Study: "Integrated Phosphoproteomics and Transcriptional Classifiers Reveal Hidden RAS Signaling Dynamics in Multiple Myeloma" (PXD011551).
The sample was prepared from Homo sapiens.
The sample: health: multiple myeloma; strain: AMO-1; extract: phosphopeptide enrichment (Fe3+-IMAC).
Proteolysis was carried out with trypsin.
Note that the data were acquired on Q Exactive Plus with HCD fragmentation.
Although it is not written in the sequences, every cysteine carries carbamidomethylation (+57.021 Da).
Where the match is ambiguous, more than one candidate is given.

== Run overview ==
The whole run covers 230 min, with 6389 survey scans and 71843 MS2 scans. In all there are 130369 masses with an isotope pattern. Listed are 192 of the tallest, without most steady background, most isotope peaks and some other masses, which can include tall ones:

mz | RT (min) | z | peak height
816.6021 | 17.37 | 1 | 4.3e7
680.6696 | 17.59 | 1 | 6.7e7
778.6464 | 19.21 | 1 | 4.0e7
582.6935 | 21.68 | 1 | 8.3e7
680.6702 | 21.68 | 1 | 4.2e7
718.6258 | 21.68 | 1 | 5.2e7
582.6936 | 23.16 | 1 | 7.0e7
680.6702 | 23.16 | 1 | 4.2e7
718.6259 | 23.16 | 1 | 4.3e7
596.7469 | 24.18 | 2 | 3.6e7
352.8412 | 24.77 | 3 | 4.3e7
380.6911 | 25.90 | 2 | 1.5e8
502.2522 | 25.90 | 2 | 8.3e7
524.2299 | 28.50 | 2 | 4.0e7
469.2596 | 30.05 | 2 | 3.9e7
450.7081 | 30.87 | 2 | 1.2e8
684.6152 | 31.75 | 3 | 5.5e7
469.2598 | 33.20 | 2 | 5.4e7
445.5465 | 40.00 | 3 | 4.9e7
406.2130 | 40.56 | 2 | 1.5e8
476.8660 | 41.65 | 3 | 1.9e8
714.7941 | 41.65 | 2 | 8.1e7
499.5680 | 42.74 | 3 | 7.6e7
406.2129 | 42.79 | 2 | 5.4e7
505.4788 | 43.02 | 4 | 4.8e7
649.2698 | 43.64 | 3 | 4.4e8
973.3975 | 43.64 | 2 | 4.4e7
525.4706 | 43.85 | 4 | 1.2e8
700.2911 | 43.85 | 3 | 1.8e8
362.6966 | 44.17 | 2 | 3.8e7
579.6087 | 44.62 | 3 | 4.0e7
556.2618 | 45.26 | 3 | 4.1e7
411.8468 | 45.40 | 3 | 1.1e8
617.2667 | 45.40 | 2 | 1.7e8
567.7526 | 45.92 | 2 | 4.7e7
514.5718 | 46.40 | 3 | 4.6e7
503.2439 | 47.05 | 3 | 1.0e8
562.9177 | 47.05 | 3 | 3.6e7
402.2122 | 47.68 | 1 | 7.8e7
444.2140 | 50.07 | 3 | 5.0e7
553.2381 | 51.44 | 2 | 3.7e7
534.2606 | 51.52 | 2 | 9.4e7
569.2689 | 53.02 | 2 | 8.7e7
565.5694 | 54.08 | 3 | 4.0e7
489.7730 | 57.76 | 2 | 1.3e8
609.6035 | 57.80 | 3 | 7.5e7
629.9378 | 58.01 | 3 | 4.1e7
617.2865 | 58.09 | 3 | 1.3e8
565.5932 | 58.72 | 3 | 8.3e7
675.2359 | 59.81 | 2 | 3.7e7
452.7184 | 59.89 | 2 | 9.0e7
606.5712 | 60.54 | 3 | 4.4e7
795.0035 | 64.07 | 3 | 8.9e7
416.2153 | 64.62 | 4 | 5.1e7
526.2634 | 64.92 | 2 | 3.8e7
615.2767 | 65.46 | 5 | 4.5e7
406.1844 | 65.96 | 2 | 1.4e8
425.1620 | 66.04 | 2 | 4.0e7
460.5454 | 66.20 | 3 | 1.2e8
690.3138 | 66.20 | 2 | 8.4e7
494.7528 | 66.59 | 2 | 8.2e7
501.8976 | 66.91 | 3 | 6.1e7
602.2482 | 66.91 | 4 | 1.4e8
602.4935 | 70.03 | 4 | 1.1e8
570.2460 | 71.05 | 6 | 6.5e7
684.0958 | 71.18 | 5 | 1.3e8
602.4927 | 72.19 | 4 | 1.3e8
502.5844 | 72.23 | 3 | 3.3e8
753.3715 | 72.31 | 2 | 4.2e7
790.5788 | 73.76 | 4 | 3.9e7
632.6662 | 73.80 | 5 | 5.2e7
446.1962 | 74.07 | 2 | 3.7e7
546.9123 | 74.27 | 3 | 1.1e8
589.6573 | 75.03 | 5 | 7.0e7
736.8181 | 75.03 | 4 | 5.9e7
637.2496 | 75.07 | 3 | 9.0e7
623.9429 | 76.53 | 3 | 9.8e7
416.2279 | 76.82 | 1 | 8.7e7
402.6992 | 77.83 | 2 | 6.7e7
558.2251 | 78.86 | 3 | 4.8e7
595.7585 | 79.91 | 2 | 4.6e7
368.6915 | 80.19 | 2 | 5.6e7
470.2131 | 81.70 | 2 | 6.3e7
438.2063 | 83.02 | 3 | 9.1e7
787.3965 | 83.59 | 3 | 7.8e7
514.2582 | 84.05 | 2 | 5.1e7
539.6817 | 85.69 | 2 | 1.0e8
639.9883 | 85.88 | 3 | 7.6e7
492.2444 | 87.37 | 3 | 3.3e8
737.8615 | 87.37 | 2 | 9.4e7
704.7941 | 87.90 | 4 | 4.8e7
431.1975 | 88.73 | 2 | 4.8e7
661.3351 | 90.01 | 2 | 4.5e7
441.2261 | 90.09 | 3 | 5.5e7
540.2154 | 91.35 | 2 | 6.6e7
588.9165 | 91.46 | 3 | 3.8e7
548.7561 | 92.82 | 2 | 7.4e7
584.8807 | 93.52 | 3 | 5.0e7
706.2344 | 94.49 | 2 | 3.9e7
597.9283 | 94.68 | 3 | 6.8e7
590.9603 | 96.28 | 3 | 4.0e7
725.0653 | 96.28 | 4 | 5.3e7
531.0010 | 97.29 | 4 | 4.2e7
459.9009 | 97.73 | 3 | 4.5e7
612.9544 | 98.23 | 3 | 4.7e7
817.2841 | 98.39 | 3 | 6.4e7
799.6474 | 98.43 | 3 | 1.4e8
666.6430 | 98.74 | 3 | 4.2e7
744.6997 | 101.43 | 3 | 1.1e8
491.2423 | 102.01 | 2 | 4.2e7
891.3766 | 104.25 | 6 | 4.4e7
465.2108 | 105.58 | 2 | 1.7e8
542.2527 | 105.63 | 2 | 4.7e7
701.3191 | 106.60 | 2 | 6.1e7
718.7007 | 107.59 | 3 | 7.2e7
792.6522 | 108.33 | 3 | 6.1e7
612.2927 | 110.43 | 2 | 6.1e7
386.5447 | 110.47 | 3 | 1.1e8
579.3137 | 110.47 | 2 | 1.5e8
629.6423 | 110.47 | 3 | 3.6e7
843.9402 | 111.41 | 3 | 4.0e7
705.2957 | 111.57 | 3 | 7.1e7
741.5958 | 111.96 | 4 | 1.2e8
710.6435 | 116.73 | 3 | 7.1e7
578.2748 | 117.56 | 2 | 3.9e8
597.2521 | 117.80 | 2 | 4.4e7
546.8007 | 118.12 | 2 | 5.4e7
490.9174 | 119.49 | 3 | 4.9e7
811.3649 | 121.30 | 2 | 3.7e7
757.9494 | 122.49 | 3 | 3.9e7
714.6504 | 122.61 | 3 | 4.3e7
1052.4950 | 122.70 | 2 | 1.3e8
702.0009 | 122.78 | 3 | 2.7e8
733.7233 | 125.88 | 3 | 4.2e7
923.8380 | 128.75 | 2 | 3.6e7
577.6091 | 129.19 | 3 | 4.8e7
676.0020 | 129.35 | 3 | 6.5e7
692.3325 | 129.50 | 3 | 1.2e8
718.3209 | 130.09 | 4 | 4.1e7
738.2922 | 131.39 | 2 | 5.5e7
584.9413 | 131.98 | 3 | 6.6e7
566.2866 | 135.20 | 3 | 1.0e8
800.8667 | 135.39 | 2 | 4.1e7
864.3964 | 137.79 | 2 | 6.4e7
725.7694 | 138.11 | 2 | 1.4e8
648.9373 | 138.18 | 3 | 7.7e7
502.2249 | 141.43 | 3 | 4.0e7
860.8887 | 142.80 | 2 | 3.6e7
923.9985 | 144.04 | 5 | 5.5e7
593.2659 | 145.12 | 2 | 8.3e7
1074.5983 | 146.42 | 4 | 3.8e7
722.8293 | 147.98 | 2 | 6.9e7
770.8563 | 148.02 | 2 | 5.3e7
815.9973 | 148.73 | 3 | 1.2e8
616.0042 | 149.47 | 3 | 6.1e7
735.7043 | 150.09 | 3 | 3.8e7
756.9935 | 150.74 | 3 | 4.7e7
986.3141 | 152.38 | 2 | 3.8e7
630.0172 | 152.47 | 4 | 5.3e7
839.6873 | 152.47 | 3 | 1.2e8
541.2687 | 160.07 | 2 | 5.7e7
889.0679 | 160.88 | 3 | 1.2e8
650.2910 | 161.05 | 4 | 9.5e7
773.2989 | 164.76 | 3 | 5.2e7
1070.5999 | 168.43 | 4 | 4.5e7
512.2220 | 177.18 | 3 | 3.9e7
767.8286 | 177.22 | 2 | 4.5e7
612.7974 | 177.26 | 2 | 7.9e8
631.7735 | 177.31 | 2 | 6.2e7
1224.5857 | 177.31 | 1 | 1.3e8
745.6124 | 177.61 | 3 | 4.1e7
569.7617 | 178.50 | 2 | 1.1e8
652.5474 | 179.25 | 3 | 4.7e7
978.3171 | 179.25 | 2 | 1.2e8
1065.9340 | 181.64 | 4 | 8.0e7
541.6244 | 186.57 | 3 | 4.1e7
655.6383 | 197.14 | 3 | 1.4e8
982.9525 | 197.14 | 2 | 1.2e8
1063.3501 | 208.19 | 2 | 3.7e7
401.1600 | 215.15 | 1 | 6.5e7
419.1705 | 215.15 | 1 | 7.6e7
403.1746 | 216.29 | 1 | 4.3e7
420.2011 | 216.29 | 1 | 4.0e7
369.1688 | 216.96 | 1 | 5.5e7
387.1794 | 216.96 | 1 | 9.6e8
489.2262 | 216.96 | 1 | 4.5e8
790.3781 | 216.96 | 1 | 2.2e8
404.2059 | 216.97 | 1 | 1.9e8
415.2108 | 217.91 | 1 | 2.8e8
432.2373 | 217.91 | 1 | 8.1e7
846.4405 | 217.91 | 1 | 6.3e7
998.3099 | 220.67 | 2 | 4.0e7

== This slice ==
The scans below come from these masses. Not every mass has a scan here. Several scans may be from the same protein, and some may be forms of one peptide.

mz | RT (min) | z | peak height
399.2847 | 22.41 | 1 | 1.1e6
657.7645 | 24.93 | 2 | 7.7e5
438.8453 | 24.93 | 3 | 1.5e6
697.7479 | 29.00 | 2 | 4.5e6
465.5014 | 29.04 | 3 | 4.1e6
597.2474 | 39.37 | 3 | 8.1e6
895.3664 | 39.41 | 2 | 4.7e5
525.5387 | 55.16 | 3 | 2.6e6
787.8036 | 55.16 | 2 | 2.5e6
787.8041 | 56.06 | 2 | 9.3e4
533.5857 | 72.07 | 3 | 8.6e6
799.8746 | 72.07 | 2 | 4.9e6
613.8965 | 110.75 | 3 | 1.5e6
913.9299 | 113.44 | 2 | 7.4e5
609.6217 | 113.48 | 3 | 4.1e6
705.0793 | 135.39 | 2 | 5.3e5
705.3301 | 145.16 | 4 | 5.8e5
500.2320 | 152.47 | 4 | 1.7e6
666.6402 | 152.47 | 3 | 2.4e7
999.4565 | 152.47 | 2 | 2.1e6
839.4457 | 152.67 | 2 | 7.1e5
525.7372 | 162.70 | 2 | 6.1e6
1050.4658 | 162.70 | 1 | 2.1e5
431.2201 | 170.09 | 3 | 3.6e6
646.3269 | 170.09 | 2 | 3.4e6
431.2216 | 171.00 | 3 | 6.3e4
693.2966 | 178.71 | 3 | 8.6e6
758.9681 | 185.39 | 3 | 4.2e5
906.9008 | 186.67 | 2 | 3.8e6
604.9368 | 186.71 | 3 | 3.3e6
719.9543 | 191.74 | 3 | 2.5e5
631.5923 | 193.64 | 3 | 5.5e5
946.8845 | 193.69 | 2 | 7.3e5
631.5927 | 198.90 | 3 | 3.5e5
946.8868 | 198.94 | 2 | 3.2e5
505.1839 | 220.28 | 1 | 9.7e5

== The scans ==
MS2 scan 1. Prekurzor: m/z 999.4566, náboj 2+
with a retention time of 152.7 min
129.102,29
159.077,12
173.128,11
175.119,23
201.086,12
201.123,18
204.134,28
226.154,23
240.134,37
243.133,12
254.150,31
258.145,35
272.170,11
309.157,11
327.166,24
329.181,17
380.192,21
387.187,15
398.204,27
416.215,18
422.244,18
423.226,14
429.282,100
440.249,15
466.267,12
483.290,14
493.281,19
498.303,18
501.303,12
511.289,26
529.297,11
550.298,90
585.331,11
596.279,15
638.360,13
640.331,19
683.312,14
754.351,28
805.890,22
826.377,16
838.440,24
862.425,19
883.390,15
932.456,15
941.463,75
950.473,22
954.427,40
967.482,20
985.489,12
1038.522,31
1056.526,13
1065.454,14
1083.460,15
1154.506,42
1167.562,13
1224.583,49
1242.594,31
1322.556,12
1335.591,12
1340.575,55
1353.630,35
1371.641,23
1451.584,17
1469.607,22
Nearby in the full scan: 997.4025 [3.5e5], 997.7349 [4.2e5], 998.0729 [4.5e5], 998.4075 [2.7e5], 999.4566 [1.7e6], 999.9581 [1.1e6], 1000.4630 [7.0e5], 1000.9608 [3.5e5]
Interpreted peaks:
mz,ion
204.134,y2
429.282,y4
596.279,y5
683.312,y6
754.351,y7
883.390,y8
954.427,y9
1083.460,y10
1154.506,y11
1340.575,y13
1469.607,y14
159.077,b2
329.181,b4
416.215,b5
529.297,b6
129.102,y1-H2O
498.303,y5-H3PO4
585.331,y6-H3PO4
985.489,y10-H3PO4
1065.454,y10-H2O
1056.526,y11-H3PO4
1242.594,y13-H3PO4
1322.556,y13-H2O
1371.641,y14-H3PO4
254.150,b3-H2O
398.204,b5-H2O
511.289,b6-H2O
640.331,b7-H2O
501.303,a6
950.473,parent-H3PO4²⁺
173.128,internal SL-CO
201.086,internal EA
201.123,internal SL
226.154,internal PK
240.134,internal SLG-H2O
243.133,internal LE
258.145,internal SLG
387.187,internal GSLE
Peptide call: ASLGSLEGEAEAEASS(+79.97)PKGK 0.99

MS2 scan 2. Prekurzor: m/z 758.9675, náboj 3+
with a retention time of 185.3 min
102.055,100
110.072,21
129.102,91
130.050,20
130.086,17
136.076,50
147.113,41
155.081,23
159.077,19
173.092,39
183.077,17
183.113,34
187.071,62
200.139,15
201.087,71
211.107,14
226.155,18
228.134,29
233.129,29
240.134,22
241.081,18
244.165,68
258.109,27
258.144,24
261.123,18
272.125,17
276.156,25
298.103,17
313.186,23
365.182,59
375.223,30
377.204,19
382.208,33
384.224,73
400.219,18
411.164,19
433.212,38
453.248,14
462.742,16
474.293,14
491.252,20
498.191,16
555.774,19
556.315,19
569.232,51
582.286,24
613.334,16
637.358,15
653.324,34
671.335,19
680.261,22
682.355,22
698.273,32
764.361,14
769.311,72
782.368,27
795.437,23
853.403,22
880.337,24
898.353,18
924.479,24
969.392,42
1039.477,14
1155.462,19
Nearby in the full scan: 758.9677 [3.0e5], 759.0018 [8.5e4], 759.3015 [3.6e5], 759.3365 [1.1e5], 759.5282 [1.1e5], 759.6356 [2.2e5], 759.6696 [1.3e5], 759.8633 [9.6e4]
Interpreted peaks:
mz,ion
147.113,y1
244.165,y2
411.164,y3
498.191,y4
569.232,y5
698.273,y6
769.311,y7
898.353,y8
969.392,y9
1155.462,y11
129.102,y1-H2O
130.086,y1-NH3
226.155,y2-H2O
313.186,y3-H3PO4
400.219,y4-H3PO4
680.261,y6-H2O
671.335,y7-H3PO4
880.337,y8-H2O
613.334,b7-H3PO4
258.109,internal GEA
272.125,internal AEA
102.055,imm E
Peptide call: SSKAS(+79.97)LGS(+79.97)LEGEAEAEASS(+79.97)PK 0.45; S(+79.97)SKASLGS(+79.97)LEGEAEAEASS(+79.97)PK 0.20; SS(+79.97)KASLGS(+79.97)LEGEAEAEASS(+79.97)PK 0.20
The fragments leave the site open.

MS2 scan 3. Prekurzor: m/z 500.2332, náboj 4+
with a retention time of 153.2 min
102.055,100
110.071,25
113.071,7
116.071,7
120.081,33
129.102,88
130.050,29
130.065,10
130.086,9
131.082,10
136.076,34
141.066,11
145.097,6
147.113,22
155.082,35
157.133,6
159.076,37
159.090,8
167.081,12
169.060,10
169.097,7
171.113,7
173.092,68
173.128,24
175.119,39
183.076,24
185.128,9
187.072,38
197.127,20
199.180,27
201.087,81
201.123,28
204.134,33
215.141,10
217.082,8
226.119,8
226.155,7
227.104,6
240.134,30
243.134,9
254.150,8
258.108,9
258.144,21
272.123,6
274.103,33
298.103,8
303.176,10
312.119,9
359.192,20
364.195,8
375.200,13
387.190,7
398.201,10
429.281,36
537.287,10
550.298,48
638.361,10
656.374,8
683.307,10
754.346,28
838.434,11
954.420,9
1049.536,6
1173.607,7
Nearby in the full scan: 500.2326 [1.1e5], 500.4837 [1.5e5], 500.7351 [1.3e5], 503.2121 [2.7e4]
Same neutral mass as scan 1, at another charge and at about the same time. The peaks in common include scan 1's b2, y2, y4, y6, y7 and y9.
Interpreted peaks:
mz,ion
147.113,y1
204.134,y2
429.281,y4
215.141,y4²⁺
683.307,y6
754.346,y7
954.420,y9
159.076,b2
129.102,y1-H2O
130.086,y1-NH3
656.374,y7-H3PO4
141.066,b2-H2O
254.150,b3-H2O
398.201,b5-H2O
131.082,a2
102.055,imm E
Peptide call: ASLGSLEGEAEAEASS(+79.97)PKGK 0.70; ASLGSLEGEAEAEAS(+79.97)SPKGK 0.15
The fragments leave the site open.

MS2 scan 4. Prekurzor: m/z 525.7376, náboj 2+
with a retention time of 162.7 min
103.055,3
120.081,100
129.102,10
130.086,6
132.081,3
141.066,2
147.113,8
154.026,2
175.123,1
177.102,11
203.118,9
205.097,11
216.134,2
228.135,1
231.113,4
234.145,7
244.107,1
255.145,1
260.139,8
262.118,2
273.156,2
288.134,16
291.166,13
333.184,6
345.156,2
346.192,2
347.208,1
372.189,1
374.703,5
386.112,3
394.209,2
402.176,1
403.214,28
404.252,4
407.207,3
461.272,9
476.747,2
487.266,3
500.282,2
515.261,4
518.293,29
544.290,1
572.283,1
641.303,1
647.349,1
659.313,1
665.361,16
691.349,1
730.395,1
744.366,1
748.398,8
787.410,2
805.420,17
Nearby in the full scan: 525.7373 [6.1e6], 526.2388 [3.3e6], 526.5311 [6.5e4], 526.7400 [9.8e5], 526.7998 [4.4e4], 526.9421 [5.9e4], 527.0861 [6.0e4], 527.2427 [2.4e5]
Interpreted peaks:
mz,ion
147.113,y1
234.145,y2
291.166,y3
404.252,y4
461.272,y5
518.293,y6
665.361,y7
333.184,y7²⁺
205.097,b2
386.112,b3
129.102,y1-H2O
130.086,y1-NH3
216.134,y2-H2O
273.156,y3-H2O
500.282,y6-H2O
647.349,y7-H2O
748.398,y8-H3PO4
374.703,y8-H3PO4²⁺
805.420,y9-H3PO4
403.214,y9-H3PO4²⁺
288.134,b3-H3PO4
177.102,a2
476.747,parent-H3PO4²⁺
228.135,internal GGL
262.118,internal FGG
120.081,imm F
Peptide call: FGT(+79.97)FGGLGSK 0.99

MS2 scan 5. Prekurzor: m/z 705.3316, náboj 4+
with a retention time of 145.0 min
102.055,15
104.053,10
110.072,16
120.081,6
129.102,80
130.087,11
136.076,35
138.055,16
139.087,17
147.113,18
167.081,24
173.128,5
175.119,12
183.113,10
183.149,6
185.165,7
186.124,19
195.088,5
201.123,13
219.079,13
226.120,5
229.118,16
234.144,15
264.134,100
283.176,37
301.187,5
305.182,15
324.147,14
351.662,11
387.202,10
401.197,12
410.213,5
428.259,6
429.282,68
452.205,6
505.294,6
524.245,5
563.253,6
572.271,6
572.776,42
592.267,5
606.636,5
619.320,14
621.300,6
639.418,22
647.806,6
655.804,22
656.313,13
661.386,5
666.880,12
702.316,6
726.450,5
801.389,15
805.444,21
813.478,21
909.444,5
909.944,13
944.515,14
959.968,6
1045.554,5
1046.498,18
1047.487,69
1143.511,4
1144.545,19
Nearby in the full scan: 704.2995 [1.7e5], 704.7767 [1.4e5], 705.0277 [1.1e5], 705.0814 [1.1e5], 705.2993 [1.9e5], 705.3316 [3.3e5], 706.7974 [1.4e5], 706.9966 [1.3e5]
Interpreted peaks:
mz,ion
147.113,y1
234.144,y2
305.182,y3
505.294,y5
661.386,y7
805.444,y9
666.880,y14²⁺
410.213,b4
702.316,b6
351.662,b6²⁺
801.389,b7
401.197,b7²⁺
129.102,y1-H2O
130.087,y1-NH3
201.123,y4-NH3²⁺
909.444,y19-H3PO4²⁺
959.968,y20-H3PO4²⁺
1143.511,b11-H3PO4
102.055,imm E
110.072,imm H
136.076,imm Y
909.944,y19-H3PO4²⁺ 13C
Peptide call: SKGHYEVTGS(+79.97)DDETGKLQGSGVSLASK at M+1 0.75; SKGHYEVTGSDDET(+79.97)GKLQGSGVSLASK at M+1 0.10; SKGHYEVT(+79.97)GSDDETGKLQGSGVSLASK at M+1 0.05
The fragments leave the site open.

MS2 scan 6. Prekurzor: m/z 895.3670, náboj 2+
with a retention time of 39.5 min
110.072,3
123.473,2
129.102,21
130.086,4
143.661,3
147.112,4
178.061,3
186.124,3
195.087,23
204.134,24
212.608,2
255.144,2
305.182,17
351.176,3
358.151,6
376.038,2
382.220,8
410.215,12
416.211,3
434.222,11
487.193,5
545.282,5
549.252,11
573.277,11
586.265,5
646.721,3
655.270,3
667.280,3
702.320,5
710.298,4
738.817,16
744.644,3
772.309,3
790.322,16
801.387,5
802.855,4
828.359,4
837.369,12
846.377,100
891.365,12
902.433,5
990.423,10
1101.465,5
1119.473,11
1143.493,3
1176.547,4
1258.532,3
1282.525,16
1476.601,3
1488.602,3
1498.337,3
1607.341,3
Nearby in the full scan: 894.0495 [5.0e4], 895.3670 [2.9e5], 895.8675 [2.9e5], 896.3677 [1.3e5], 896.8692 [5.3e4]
Interpreted peaks:
mz,ion
147.112,y1
204.134,y2
305.182,y3
434.222,y4
549.252,y5
410.215,b4
573.277,b5
702.320,b6
801.387,b7
902.433,b8
129.102,y1-H2O
130.086,y1-NH3
186.124,y2-H2O
416.211,y4-H2O
790.322,y8-H3PO4
891.365,y9-H3PO4
1119.473,y11-H3PO4
710.298,y13-H3PO4²⁺
738.817,y14-H3PO4²⁺
802.855,y15-H3PO4²⁺
255.144,b3-H2O
1258.532,b12-H3PO4
382.220,a4
545.282,a5
846.377,parent-H3PO4²⁺
195.087,internal GH
358.151,internal GHY
487.193,internal GHYE
110.072,imm H
Peptide call: SKGHYEVTGS(+79.97)DDETGK 0.99

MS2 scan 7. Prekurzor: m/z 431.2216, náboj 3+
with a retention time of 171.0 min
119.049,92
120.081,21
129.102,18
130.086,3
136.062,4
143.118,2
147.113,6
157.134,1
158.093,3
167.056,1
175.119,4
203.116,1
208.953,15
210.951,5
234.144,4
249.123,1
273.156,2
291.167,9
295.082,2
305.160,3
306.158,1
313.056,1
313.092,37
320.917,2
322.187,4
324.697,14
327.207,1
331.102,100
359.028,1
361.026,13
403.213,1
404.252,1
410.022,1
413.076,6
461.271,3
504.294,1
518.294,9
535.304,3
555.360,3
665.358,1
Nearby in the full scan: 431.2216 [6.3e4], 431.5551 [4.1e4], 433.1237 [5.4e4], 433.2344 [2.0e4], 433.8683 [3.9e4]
Compared with scan 4, this peptide measures about 241.18 Da heavier. Shared peaks include scan 4's y1, y2, y3, y4, y5, y6 and y7.
Interpreted peaks:
mz,ion
147.113,y1
234.144,y2
291.167,y3
404.252,y4
461.271,y5
518.294,y6
665.358,y7
129.102,y1-H2O
130.086,y1-NH3
273.156,y3-H2O
403.213,y9-H3PO4²⁺
120.081,imm F
Peptide call: LKFGT(+79.97)FGGLGSK 0.99

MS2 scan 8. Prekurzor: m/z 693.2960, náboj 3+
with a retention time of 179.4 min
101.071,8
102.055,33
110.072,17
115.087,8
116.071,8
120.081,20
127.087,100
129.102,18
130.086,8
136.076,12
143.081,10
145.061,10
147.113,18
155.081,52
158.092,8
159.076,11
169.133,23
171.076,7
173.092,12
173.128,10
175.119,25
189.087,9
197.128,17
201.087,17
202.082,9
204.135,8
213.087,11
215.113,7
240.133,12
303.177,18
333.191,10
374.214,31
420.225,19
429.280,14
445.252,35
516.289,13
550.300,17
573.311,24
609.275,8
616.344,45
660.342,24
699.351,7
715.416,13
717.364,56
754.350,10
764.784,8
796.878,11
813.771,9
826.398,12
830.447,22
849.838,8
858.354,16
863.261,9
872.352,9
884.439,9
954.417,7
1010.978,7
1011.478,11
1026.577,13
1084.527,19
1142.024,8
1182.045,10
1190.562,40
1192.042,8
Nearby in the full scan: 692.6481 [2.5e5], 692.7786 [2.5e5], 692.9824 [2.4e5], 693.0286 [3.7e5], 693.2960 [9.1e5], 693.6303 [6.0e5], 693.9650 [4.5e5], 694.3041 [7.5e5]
Relative to scan 1, this peptide measures about 79.97 Da heavier. Shared peaks include scan 1's b2, y2, y4, y7 and y9.
Interpreted peaks:
mz,ion
147.113,y1
204.135,y2
429.280,y4
754.350,y7
954.417,y9
159.076,b2
129.102,y1-H2O
130.086,y1-NH3
826.398,b9-H3PO4
102.055,imm E
Peptide call: ASLGS(+79.97)LEGEAEAEASS(+79.97)PKGK 0.60; ASLGS(+79.97)LEGEAEAEAS(+79.97)SPKGK 0.15; ASLGSLEGEAEAEAS(+79.97)S(+79.97)PKGK 0.05; AS(+79.97)LGSLEGEAEAEASS(+79.97)PKGK 0.05
The fragments leave the site open.

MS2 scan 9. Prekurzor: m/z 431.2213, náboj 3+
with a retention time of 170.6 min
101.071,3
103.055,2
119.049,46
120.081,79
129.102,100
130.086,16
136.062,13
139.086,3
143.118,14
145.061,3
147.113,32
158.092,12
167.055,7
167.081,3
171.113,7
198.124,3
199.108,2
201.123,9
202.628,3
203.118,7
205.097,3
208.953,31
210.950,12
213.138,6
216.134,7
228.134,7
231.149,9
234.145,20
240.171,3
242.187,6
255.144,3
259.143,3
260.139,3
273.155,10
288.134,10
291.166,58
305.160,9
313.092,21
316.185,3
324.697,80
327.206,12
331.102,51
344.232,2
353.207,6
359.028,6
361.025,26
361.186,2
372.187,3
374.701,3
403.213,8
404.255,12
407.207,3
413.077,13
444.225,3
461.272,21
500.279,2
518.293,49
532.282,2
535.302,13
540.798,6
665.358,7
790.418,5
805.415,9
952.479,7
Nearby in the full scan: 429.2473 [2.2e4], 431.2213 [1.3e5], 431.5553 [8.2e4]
Same precursor as scan 7 and at about the same time. The peaks in common include scan 7's y1, y2, y3, y4, y5, y6 and y7.
Interpreted peaks:
mz,ion
147.113,y1
234.145,y2
291.166,y3
404.255,y4
202.628,y4²⁺
461.272,y5
518.293,y6
665.358,y7
242.187,b2
129.102,y1-H2O
130.086,y1-NH3
216.134,y2-H2O
273.155,y3-H2O
500.279,y6-H2O
374.701,y8-H3PO4²⁺
805.415,y9-H3PO4
403.213,y9-H3PO4²⁺
952.479,y10-H3PO4
540.798,y11-H3PO4²⁺
790.418,b8-H3PO4
228.134,internal GGL
120.081,imm F
Peptide call: LKFGT(+79.97)FGGLGSK 0.99

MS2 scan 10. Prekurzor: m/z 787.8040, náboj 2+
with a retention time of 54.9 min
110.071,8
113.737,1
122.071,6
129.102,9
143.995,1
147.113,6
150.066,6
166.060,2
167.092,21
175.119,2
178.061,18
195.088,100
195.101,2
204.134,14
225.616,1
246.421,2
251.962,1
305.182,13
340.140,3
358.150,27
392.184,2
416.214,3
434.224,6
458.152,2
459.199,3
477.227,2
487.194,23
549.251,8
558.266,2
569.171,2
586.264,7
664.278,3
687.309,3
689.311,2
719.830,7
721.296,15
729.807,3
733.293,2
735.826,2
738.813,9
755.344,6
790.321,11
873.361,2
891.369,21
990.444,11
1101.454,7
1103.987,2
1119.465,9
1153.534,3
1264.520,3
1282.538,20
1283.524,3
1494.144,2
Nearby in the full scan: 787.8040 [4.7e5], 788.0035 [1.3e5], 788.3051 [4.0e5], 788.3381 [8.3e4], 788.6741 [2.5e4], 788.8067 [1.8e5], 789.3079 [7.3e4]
Compared with scan 6, the neutral mass is about 215.13 Da lighter. Recurring here: that scan's y1, y2, y3, y4 and y5. Shifted by that mass: that scan's b4 to 195.088 (b2 here), b5 to 358.150 (b3 here), b6 to 487.194 (b4 here), b7 to 586.264 (b5 here), b8 to 687.309 (b6 here).
Interpreted peaks:
mz,ion
147.113,y1
204.134,y2
305.182,y3
434.224,y4
549.251,y5
664.278,y6
195.088,b2
358.150,b3
487.194,b4
586.264,b5
687.309,b6
129.102,y1-H2O
416.214,y4-H2O
733.293,y7-H3PO4
790.321,y8-H3PO4
891.369,y9-H3PO4
990.444,y10-H3PO4
1282.538,y12-H3PO4
340.140,b3-H2O
167.092,a2
459.199,a4
558.266,a5
738.813,parent-H3PO4²⁺
392.184,internal YEV
110.071,imm H
Peptide call: GHYEVTGS(+79.97)DDETGK 0.99

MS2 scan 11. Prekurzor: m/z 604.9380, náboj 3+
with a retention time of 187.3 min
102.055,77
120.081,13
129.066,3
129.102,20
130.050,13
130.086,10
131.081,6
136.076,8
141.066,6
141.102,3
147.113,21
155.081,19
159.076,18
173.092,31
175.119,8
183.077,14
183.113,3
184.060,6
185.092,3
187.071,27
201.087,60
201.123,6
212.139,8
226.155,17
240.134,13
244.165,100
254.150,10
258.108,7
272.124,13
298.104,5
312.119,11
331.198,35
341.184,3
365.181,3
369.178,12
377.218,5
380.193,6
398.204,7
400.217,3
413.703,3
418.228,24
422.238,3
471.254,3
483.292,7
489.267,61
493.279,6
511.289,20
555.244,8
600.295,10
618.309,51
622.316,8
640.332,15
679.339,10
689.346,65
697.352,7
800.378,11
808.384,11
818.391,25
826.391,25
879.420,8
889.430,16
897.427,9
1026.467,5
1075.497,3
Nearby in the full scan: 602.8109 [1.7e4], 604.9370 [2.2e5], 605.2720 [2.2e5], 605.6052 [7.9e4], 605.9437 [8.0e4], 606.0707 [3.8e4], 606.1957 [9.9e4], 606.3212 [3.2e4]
Interpreted peaks:
mz,ion
147.113,y1
244.165,y2
331.198,y3
418.228,y4
489.267,y5
618.309,y6
689.346,y7
818.391,y8
889.430,y9
1075.497,y11
159.076,b2
129.102,y1-H2O
130.086,y1-NH3
226.155,y2-H2O
400.217,y4-H2O
471.254,y5-H2O
600.295,y6-H2O
800.378,y8-H2O
141.066,b2-H2O
254.150,b3-H2O
398.204,b5-H3PO4
511.289,b6-H3PO4
640.332,b7-H3PO4
697.352,b8-H3PO4
826.391,b9-H3PO4
897.427,b10-H3PO4
1026.467,b11-H3PO4
131.081,a2
173.092,internal EA-CO
183.077,internal EA-H2O
183.113,internal SL-H2O
185.092,internal SP
187.071,internal EG
201.087,internal EA
201.123,internal SL
258.108,internal GEA
272.124,internal AEA
102.055,imm E
Peptide call: ASLGS(+79.97)LEGEAEAEASSPK 0.95

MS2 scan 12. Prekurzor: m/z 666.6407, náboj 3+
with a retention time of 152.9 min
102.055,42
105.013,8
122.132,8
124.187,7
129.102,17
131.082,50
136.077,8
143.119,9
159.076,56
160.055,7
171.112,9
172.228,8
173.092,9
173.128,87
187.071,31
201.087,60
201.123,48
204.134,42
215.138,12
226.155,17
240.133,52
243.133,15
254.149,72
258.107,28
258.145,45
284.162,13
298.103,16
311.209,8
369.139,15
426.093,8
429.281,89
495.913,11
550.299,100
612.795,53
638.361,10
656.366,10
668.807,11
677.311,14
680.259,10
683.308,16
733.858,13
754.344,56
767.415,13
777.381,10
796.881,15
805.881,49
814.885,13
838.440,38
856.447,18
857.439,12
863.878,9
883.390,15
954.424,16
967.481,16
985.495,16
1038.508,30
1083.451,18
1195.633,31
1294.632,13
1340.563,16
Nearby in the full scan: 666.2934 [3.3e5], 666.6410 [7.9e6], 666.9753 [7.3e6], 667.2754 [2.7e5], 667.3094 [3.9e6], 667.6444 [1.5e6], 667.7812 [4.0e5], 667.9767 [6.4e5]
Same neutral mass as scan 1, at another charge and at about the same time. Recurring here: that scan's y2, y4, y6, y7, y8, y9, y10 and y13.
Interpreted peaks:
mz,ion
204.134,y2
429.281,y4
683.308,y6
754.344,y7
883.390,y8
954.424,y9
1083.451,y10
1340.563,y13
863.878,y17²⁺
159.076,b2
129.102,y1-H2O
656.366,y7-H3PO4
856.447,y9-H3PO4
985.495,y10-H3PO4
814.885,y17-H3PO4²⁺
254.149,b3-H2O
131.082,a2
240.133,internal SLG-H2O
258.107,internal GEA
258.145,internal SLG
102.055,imm E
Peptide call: ASLGSLEGEAEAEASS(+79.97)PKGK 0.90; ASLGSLEGEAEAEAS(+79.97)SPKGK 0.10
The fragments leave the site open.

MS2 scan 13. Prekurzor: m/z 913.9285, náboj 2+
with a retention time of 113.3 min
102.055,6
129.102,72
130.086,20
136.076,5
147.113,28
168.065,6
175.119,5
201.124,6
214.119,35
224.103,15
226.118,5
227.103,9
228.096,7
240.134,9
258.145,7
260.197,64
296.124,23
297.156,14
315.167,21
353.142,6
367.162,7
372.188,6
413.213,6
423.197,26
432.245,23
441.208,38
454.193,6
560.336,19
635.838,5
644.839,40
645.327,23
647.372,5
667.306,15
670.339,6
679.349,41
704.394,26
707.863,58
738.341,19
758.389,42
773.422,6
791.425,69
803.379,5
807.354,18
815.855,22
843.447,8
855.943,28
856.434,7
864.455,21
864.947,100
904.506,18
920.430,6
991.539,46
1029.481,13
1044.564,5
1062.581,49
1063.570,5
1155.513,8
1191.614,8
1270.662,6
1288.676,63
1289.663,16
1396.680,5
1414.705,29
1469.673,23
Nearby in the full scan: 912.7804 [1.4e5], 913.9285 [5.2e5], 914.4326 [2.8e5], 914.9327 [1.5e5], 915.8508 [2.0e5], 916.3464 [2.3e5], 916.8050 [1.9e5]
Interpreted peaks:
mz,ion
147.113,y1
260.197,y2
432.245,y4
560.336,y5
647.372,y6
704.394,y7
791.425,y8
904.506,y9
991.539,y10
1062.581,y11
1191.614,y12
1288.676,y13
644.839,y13²⁺
214.119,b3
315.167,b4
372.188,b5
129.102,y1-H2O
130.086,y1-NH3
773.422,y8-H2O
1044.564,y11-H2O
1270.662,y13-H2O
635.838,y13-H2O²⁺
679.349,y14-H3PO4²⁺
1414.705,y15-H3PO4
707.863,y15-H3PO4²⁺
758.389,y16-H3PO4²⁺
297.156,b4-H2O
441.208,b6-H3PO4
667.306,b8-H3PO4
738.341,b9-H3PO4
1469.673,b17-H3PO4
864.947,parent-H3PO4²⁺
201.124,internal VT
227.103,internal PE
240.134,internal GVT-H2O
258.145,internal GVT
102.055,imm E
Peptide call: GGVTGS(+79.97)PEASISGSKGDLK 0.99

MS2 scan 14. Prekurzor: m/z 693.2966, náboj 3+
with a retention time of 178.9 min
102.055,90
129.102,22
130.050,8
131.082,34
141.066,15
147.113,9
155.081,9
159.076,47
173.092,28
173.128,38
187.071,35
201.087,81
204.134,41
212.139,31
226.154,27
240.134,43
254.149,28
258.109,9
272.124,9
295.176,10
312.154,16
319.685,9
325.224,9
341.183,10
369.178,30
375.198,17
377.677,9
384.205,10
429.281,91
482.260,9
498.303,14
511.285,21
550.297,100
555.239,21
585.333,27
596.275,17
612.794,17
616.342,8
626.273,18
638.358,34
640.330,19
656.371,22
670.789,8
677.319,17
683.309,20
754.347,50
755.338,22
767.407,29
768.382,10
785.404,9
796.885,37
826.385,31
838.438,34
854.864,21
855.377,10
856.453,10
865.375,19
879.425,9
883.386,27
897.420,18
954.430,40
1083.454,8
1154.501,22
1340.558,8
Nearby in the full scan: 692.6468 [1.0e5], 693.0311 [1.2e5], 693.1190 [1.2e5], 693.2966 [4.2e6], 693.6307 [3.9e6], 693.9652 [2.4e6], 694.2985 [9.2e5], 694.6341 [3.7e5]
Against scan 12, the neutral mass is about 79.97 Da heavier. Recurring here: scan 12's y2, y4, y6, y7, y8, y9, y10 and y13.
Interpreted peaks:
mz,ion
147.113,y1
204.134,y2
429.281,y4
596.275,y5
683.309,y6
754.347,y7
377.677,y7²⁺
883.386,y8
954.430,y9
1083.454,y10
1154.501,y11
1340.558,y13
670.789,y13²⁺
159.076,b2
129.102,y1-H2O
498.303,y5-H3PO4
585.333,y6-H3PO4
656.371,y7-H3PO4
785.404,y8-H3PO4
865.375,y8-H2O
856.453,y9-H3PO4
854.864,y17-H3PO4²⁺
141.066,b2-H2O
254.149,b3-H2O
511.285,b6-H3PO4
640.330,b7-H3PO4
826.385,b9-H3PO4
897.420,b10-H3PO4
131.082,a2
173.092,internal EA-CO
187.071,internal EG
201.087,internal EA
226.154,internal PK
258.109,internal GEA
272.124,internal AEA
102.055,imm E
Peptide call: ASLGS(+79.97)LEGEAEAEASS(+79.97)PKGK 0.98

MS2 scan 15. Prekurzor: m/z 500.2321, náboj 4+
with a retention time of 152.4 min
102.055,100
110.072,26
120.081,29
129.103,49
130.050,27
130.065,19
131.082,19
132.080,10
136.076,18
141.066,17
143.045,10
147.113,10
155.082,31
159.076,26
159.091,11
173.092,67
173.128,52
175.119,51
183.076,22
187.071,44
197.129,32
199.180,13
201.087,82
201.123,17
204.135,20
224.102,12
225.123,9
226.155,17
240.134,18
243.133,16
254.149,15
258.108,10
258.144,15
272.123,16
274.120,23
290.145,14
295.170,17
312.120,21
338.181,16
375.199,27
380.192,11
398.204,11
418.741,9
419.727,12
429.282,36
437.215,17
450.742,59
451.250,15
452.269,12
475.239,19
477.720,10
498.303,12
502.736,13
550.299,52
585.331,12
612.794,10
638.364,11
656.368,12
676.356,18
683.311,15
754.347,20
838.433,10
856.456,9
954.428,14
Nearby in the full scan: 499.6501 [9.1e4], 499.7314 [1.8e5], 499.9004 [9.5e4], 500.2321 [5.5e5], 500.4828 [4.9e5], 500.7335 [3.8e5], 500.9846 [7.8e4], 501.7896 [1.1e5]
Same neutral mass as scan 1, in a different charge state and at about the same time. The peaks in common include that scan's b2, y2, y4, y6, y7 and y9.
Interpreted peaks:
mz,ion
147.113,y1
204.135,y2
429.282,y4
683.311,y6
754.347,y7
954.428,y9
477.720,y9²⁺
159.076,b2
129.103,y1-H2O
498.303,y5-H3PO4
585.331,y6-H3PO4
656.368,y7-H3PO4
856.456,y9-H3PO4
141.066,b2-H2O
254.149,b3-H2O
398.204,b5-H2O
131.082,a2
102.055,imm E
Peptide call: ASLGSLEGEAEAEASS(+79.97)PKGK 0.85

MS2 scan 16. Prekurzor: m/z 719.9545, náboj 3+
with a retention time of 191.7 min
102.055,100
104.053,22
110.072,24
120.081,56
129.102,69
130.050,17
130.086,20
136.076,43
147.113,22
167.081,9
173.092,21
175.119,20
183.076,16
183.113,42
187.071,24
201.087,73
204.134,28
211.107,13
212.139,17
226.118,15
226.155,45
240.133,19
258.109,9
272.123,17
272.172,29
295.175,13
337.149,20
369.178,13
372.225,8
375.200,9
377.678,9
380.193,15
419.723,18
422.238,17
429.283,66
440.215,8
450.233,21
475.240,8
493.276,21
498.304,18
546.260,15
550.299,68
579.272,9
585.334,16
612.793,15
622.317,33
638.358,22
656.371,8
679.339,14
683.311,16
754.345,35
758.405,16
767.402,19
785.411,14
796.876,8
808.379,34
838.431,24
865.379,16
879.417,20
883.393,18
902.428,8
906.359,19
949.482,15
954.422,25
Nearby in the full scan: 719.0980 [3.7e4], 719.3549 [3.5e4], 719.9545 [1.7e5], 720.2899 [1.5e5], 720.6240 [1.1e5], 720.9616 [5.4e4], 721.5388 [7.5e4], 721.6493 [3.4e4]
Against scan 14, the neutral mass is about 79.97 Da heavier. Shared peaks include that scan's y1, y2, y4, y6, y7, y7²⁺, y8 and y9.
Interpreted peaks:
mz,ion
147.113,y1
204.134,y2
429.283,y4
683.311,y6
754.345,y7
377.678,y7²⁺
883.393,y8
954.422,y9
129.102,y1-H2O
130.086,y1-NH3
498.304,y5-H3PO4
585.334,y6-H3PO4
656.371,y7-H3PO4
785.411,y8-H3PO4
865.379,y8-H2O
906.359,b9-H3PO4
258.109,internal GEA
272.123,internal AEA
102.055,imm E
Peptide call: AS(+79.97)LGS(+79.97)LEGEAEAEASS(+79.97)PKGK 0.85

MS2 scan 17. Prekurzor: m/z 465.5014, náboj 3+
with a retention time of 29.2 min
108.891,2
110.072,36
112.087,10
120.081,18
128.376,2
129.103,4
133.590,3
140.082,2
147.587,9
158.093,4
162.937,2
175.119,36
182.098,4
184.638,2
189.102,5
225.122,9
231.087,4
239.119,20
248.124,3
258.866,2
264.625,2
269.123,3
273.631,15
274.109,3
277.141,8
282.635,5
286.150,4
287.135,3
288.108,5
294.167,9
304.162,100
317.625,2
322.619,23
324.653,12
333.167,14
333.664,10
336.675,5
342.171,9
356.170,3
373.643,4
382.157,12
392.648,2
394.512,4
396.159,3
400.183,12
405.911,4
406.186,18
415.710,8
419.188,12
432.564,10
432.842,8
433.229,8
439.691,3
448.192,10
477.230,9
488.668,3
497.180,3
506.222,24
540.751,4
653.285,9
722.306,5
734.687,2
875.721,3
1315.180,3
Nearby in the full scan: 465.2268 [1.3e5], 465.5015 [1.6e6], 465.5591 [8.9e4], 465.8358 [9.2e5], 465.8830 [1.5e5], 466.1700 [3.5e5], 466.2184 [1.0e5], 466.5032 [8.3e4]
Interpreted peaks:
mz,ion
175.119,y1
304.162,y2
419.188,y3
506.222,y4
653.285,y5
294.167,b2
147.587,b2²⁺
231.087,b3²⁺
288.108,b4²⁺
158.093,y1-NH3
286.150,y2-H2O
287.135,y2-NH3
722.306,y6-H3PO4
277.141,b2-NH3
182.098,b3-H3PO4²⁺
477.230,b4-H3PO4
239.119,b4-H3PO4²⁺
322.619,b5-H3PO4²⁺
497.180,b8-H3PO4²⁺
432.842,parent-H3PO4³⁺
110.072,imm H
112.087,imm R-NH3
120.081,imm F
Peptide call: HRS(+79.97)NS(+79.97)FSDER 0.99

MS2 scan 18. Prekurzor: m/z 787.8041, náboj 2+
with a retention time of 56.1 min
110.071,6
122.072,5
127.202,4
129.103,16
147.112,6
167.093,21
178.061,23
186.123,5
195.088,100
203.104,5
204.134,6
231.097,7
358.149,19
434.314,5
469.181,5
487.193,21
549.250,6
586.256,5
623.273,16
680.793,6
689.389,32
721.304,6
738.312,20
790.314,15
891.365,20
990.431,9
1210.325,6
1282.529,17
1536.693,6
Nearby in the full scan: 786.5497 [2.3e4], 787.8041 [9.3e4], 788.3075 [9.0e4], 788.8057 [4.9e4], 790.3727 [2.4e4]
Same precursor as scan 10. Recurring here: that scan's b2, b3, b4, b5, y1, y2 and y5.
Interpreted peaks:
mz,ion
147.112,y1
204.134,y2
549.250,y5
195.088,b2
358.149,b3
487.193,b4
586.256,b5
129.103,y1-H2O
186.123,y2-H2O
790.314,y8-H3PO4
891.365,y9-H3PO4
990.431,y10-H3PO4
1282.529,y12-H3PO4
469.181,b4-H2O
167.093,a2
203.104,internal ET-CO
231.097,internal ET
110.071,imm H
Peptide call: GHYEVTGS(+79.97)DDETGK 0.85; GHYEVT(+79.97)GSDDETGK 0.10
The fragments leave the site open.

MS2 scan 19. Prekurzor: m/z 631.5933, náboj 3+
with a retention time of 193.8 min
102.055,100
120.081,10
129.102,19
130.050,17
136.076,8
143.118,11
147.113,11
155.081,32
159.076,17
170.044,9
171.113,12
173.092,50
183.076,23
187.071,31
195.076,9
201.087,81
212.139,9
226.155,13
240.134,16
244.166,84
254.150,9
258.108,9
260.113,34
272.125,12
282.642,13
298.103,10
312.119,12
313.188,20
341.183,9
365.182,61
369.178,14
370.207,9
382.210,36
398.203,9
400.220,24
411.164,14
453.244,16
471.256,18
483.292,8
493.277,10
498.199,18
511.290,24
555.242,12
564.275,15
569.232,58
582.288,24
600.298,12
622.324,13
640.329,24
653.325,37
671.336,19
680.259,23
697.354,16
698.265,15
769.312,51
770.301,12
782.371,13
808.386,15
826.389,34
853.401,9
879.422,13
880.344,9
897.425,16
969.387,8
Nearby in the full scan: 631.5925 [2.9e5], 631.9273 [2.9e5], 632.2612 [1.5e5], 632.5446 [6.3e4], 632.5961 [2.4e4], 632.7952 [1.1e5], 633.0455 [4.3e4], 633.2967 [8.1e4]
Relative to scan 11, this peptide measures about 79.97 Da heavier. The peaks in common include that scan's b2, y1 and y2. Moved by the same mass: that scan's y3 to 411.164, y4 to 498.199, y5 to 569.232, y7 to 769.312, y9 to 969.387.
Interpreted peaks:
mz,ion
147.113,y1
244.166,y2
411.164,y3
498.199,y4
569.232,y5
769.312,y7
969.387,y9
159.076,b2
129.102,y1-H2O
226.155,y2-H2O
313.188,y3-H3PO4
400.220,y4-H3PO4
471.256,y5-H3PO4
600.298,y6-H3PO4
680.259,y6-H2O
671.336,y7-H3PO4
880.344,y8-H2O
254.150,b3-H2O
398.203,b5-H3PO4
511.290,b6-H3PO4
640.329,b7-H3PO4
697.354,b8-H3PO4
826.389,b9-H3PO4
897.425,b10-H3PO4
258.108,internal GEA
272.125,internal AEA
102.055,imm E
Peptide call: ASLGS(+79.97)LEGEAEAEASS(+79.97)PK 0.90; AS(+79.97)LGSLEGEAEAEASS(+79.97)PK 0.05
The fragments leave the site open.

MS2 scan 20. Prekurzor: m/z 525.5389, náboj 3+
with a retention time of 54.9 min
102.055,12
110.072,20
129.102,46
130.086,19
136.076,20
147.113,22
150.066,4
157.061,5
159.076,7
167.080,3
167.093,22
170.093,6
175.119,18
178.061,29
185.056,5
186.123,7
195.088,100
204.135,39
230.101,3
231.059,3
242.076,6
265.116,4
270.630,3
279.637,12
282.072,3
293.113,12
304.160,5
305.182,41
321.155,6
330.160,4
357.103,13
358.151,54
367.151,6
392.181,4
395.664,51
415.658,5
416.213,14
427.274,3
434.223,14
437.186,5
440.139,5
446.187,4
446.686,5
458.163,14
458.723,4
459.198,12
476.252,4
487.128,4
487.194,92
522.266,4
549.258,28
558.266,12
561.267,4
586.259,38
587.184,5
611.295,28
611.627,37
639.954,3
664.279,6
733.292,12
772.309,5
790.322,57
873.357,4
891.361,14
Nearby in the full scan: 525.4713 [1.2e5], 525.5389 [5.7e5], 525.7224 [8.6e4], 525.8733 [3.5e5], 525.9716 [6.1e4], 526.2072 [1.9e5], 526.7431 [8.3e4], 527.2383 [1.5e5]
The same neutral mass as scan 18, in a different charge state. Shared peaks include scan 18's b2, b3, b4, b5, y1, y2 and y5.
Interpreted peaks:
mz,ion
147.113,y1
204.135,y2
305.182,y3
434.223,y4
549.258,y5
664.279,y6
195.088,b2
358.151,b3
487.194,b4
586.259,b5
129.102,y1-H2O
130.086,y1-NH3
186.123,y2-H2O
416.213,y4-H2O
733.292,y7-H3PO4
367.151,y7-H3PO4²⁺
790.322,y8-H3PO4
395.664,y8-H3PO4²⁺
891.361,y9-H3PO4
446.187,y9-H3PO4²⁺
167.093,a2
330.160,a3
459.198,a4
558.266,a5
159.076,internal TG
231.059,internal DD
265.116,internal YE-CO
293.113,internal YE
392.181,internal YEV
102.055,imm E
110.072,imm H
136.076,imm Y
446.686,y9-H3PO4²⁺ 13C
Peptide call: GHYEVTGS(+79.97)DDETGK 0.99

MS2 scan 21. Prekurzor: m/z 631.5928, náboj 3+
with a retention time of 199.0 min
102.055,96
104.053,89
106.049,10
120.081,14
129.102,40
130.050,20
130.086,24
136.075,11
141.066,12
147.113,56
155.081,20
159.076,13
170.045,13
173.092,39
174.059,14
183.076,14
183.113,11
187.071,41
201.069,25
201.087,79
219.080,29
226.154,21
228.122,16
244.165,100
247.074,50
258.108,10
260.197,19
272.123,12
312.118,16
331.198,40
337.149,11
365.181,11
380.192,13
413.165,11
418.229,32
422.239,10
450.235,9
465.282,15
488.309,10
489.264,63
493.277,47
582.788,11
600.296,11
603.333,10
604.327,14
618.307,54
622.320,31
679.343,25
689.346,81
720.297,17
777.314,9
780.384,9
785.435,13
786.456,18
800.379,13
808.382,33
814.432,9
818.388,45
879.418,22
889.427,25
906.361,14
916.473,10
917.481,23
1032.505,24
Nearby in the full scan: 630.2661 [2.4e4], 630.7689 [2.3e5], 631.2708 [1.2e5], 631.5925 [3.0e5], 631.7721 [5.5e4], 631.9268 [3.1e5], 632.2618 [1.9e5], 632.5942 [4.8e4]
Compared with scan 11, this peptide measures about 79.96 Da heavier. The peaks in common include that scan's y2, y3, y4, y5, y6, y7, y8 and y9.
Interpreted peaks:
mz,ion
147.113,y1
244.165,y2
331.198,y3
418.229,y4
489.264,y5
618.307,y6
689.346,y7
818.388,y8
889.427,y9
129.102,y1-H2O
130.086,y1-NH3
226.154,y2-H2O
600.296,y6-H2O
800.379,y8-H2O
141.066,b2-H3PO4
720.297,b7-H3PO4
777.314,b8-H3PO4
906.361,b9-H3PO4
258.108,internal GEA
272.123,internal AEA
102.055,imm E
Peptide call: AS(+79.97)LGS(+79.97)LEGEAEAEASSPK 0.99

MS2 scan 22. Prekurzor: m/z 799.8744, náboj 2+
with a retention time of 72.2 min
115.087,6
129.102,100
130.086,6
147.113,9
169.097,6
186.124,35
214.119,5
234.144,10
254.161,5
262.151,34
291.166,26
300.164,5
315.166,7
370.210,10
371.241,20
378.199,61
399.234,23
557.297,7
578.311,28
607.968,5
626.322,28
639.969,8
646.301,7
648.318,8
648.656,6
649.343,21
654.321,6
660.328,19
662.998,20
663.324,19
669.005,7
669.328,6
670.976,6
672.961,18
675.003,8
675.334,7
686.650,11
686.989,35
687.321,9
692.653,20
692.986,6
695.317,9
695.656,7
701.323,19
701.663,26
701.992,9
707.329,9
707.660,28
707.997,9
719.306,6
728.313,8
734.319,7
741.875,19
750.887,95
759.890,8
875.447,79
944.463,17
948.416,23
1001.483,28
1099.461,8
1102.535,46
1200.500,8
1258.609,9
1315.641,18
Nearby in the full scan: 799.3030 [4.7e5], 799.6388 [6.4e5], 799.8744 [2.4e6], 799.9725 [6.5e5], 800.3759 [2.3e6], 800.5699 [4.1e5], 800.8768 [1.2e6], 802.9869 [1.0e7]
Interpreted peaks:
mz,ion
147.113,y1
234.144,y2
291.166,y3
378.199,y4
578.311,y6
649.343,y7
875.447,y9
1099.461,y11
1200.500,y12
707.329,y15²⁺
186.124,b2
300.164,b4
399.234,b5
557.297,b7
129.102,y1-H2O
130.086,y1-NH3
944.463,y10-H3PO4
1001.483,y11-H3PO4
1102.535,y12-H3PO4
1258.609,y14-H3PO4
1315.641,y15-H3PO4
169.097,b2-NH3
626.322,b8-H3PO4
371.241,a5
750.887,parent-H3PO4²⁺
214.119,internal GGV
315.166,internal GGVT
Peptide call: GKGGVTGS(+79.97)PEASISGSK 0.99

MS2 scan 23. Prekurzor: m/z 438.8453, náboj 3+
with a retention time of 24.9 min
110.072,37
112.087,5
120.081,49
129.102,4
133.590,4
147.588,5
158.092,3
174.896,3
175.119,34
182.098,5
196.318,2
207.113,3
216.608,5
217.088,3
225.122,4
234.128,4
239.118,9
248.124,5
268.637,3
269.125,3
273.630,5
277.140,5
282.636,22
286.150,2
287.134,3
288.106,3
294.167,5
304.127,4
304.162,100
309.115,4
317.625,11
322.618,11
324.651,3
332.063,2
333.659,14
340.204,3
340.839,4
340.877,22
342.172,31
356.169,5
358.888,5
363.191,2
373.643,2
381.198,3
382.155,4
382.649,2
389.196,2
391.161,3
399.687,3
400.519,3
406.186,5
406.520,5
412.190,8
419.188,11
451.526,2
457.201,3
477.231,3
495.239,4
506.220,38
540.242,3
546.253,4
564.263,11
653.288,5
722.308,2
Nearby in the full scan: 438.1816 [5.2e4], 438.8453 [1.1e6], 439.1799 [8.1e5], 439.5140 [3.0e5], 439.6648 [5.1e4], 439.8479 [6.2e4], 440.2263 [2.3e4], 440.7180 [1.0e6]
Against scan 17, this peptide measures about 79.97 Da lighter. Recurring here: that scan's b2, b2²⁺, y1, y2, y3, y4 and y5. Shifted by that mass, divided by the ion's charge: scan 17's b4²⁺ to 248.124.
Interpreted peaks:
mz,ion
175.119,y1
304.162,y2
419.188,y3
506.220,y4
653.288,y5
294.167,b2
147.588,b2²⁺
381.198,b3
495.239,b4
248.124,b4²⁺
158.092,y1-NH3
286.150,y2-H2O
287.134,y2-NH3
722.308,y6-H3PO4
540.242,y9-H3PO4²⁺
277.140,b2-NH3
363.191,b3-H2O
182.098,b3-H2O²⁺
477.231,b4-H2O
239.118,b4-H2O²⁺
564.263,b5-H3PO4
282.636,b5-H3PO4²⁺
322.618,b5-H2O²⁺
356.169,b6-H3PO4²⁺
399.687,b7-H3PO4²⁺
457.201,b8-H3PO4²⁺
406.186,parent-H3PO4³⁺
110.072,imm H
112.087,imm R-NH3
120.081,imm F
406.520,parent-H3PO4³⁺ 13C
Peptide call: HRSNS(+79.97)FSDER 0.85; HRS(+79.97)NSFSDER 0.15
The fragments leave the site open.

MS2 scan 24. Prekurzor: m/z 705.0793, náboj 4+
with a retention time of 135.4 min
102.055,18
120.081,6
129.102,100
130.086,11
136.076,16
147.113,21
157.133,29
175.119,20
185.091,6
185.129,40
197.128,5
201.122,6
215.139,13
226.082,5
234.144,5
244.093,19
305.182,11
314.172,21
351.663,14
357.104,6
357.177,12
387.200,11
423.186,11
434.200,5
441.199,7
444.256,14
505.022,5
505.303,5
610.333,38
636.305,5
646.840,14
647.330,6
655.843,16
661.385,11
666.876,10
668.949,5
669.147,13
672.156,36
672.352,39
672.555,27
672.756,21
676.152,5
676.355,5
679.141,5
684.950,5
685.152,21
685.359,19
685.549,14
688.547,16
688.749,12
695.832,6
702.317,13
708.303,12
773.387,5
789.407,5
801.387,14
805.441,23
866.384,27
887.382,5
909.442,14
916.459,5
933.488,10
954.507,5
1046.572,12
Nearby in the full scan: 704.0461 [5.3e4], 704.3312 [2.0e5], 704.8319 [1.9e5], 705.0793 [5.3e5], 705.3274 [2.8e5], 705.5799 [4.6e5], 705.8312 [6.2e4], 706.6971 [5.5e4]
Against scan 6, this peptide measures about 1027.57 Da heavier. Recurring here: that scan's b6, b7 and y1.
Interpreted peaks:
mz,ion
147.113,y1
234.144,y2
305.182,y3
505.303,y5
661.385,y7
805.441,y9
933.488,y10
1046.572,y11
666.876,y14²⁺
702.317,b6
351.663,b6²⁺
801.387,b7
129.102,y1-H2O
130.086,y1-NH3
201.122,y4-NH3²⁺
916.459,y10-NH3
909.442,y19-H3PO4²⁺
773.387,a7
102.055,imm E
136.076,imm Y
Peptide call: SKGHYEVTGS(+79.97)DDETGKLQGSGVSLASK 0.80; SKGHYEVT(+79.97)GSDDETGKLQGSGVSLASK 0.05
The fragments leave the site open.

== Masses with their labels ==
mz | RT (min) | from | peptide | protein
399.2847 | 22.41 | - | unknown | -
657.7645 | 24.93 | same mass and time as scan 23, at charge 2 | HRSNS(+79.97)FSDER (site uncertain) | AHNAK
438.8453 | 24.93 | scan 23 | HRSNS(+79.97)FSDER (site uncertain) | AHNAK
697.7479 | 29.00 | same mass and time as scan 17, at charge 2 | HRS(+79.97)NS(+79.97)FSDER | AHNAK
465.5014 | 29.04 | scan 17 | HRS(+79.97)NS(+79.97)FSDER | AHNAK
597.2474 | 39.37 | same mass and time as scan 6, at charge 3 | SKGHYEVTGS(+79.97)DDETGK | AHNAK
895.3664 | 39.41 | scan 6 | SKGHYEVTGS(+79.97)DDETGK | AHNAK
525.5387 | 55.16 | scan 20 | GHYEVTGS(+79.97)DDETGK | AHNAK
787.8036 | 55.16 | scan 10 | GHYEVTGS(+79.97)DDETGK | AHNAK
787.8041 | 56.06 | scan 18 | GHYEVTGS(+79.97)DDETGK (site uncertain) | AHNAK
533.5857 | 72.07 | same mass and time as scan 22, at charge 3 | GKGGVTGS(+79.97)PEASISGSK | AHNAK
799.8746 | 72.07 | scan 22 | GKGGVTGS(+79.97)PEASISGSK | AHNAK
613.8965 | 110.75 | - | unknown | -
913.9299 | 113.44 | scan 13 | GGVTGS(+79.97)PEASISGSKGDLK | AHNAK
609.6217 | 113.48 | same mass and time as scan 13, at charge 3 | GGVTGS(+79.97)PEASISGSKGDLK | AHNAK
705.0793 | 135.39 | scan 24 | SKGHYEVTGS(+79.97)DDETGKLQGSGVSLASK (site uncertain) | AHNAK
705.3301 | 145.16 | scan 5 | SKGHYEVTGS(+79.97)DDETGKLQGSGVSLASK at M+1 (site uncertain) | AHNAK
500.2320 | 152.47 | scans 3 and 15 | ASLGSLEGEAEAEASS(+79.97)PKGK | AHNAK
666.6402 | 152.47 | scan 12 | ASLGSLEGEAEAEASS(+79.97)PKGK (site uncertain) | AHNAK
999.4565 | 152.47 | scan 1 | ASLGSLEGEAEAEASS(+79.97)PKGK | AHNAK
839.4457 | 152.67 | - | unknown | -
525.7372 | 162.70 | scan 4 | FGT(+79.97)FGGLGSK | AHNAK
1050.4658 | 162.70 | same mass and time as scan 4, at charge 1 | FGT(+79.97)FGGLGSK | AHNAK
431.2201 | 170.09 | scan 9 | LKFGT(+79.97)FGGLGSK | AHNAK
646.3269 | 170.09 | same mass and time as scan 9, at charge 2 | LKFGT(+79.97)FGGLGSK | AHNAK
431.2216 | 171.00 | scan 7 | LKFGT(+79.97)FGGLGSK | AHNAK
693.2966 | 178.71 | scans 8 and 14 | ASLGS(+79.97)LEGEAEAEASS(+79.97)PKGK | AHNAK
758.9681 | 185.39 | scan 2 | SSKAS(+79.97)LGS(+79.97)LEGEAEAEASS(+79.97)PK (site uncertain) | AHNAK
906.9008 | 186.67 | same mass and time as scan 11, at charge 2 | ASLGS(+79.97)LEGEAEAEASSPK | AHNAK
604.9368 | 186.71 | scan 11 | ASLGS(+79.97)LEGEAEAEASSPK | AHNAK
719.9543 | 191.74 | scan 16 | AS(+79.97)LGS(+79.97)LEGEAEAEASS(+79.97)PKGK | AHNAK
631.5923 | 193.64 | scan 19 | ASLGS(+79.97)LEGEAEAEASS(+79.97)PK (site uncertain) | AHNAK
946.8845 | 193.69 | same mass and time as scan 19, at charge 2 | ASLGS(+79.97)LEGEAEAEASS(+79.97)PK (site uncertain) | AHNAK
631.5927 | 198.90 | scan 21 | AS(+79.97)LGS(+79.97)LEGEAEAEASSPK | AHNAK
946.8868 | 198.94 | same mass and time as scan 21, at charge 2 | AS(+79.97)LGS(+79.97)LEGEAEAEASSPK | AHNAK
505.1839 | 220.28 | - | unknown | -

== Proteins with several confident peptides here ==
- Scans 1, 2, 3, 4, 5, 6, 7, 8, 9, 10, 11, 12, 13, 14, 15, 16, 17, 18, 19, 20, 21, 22, 23 and 24: 11 peptides of Neuroblast differentiation-associated protein AHNAK (AHNAK, Q09666). These scans cover residues 5724-5767, 5778-5787 and 5820-5858 of its 5890 residues.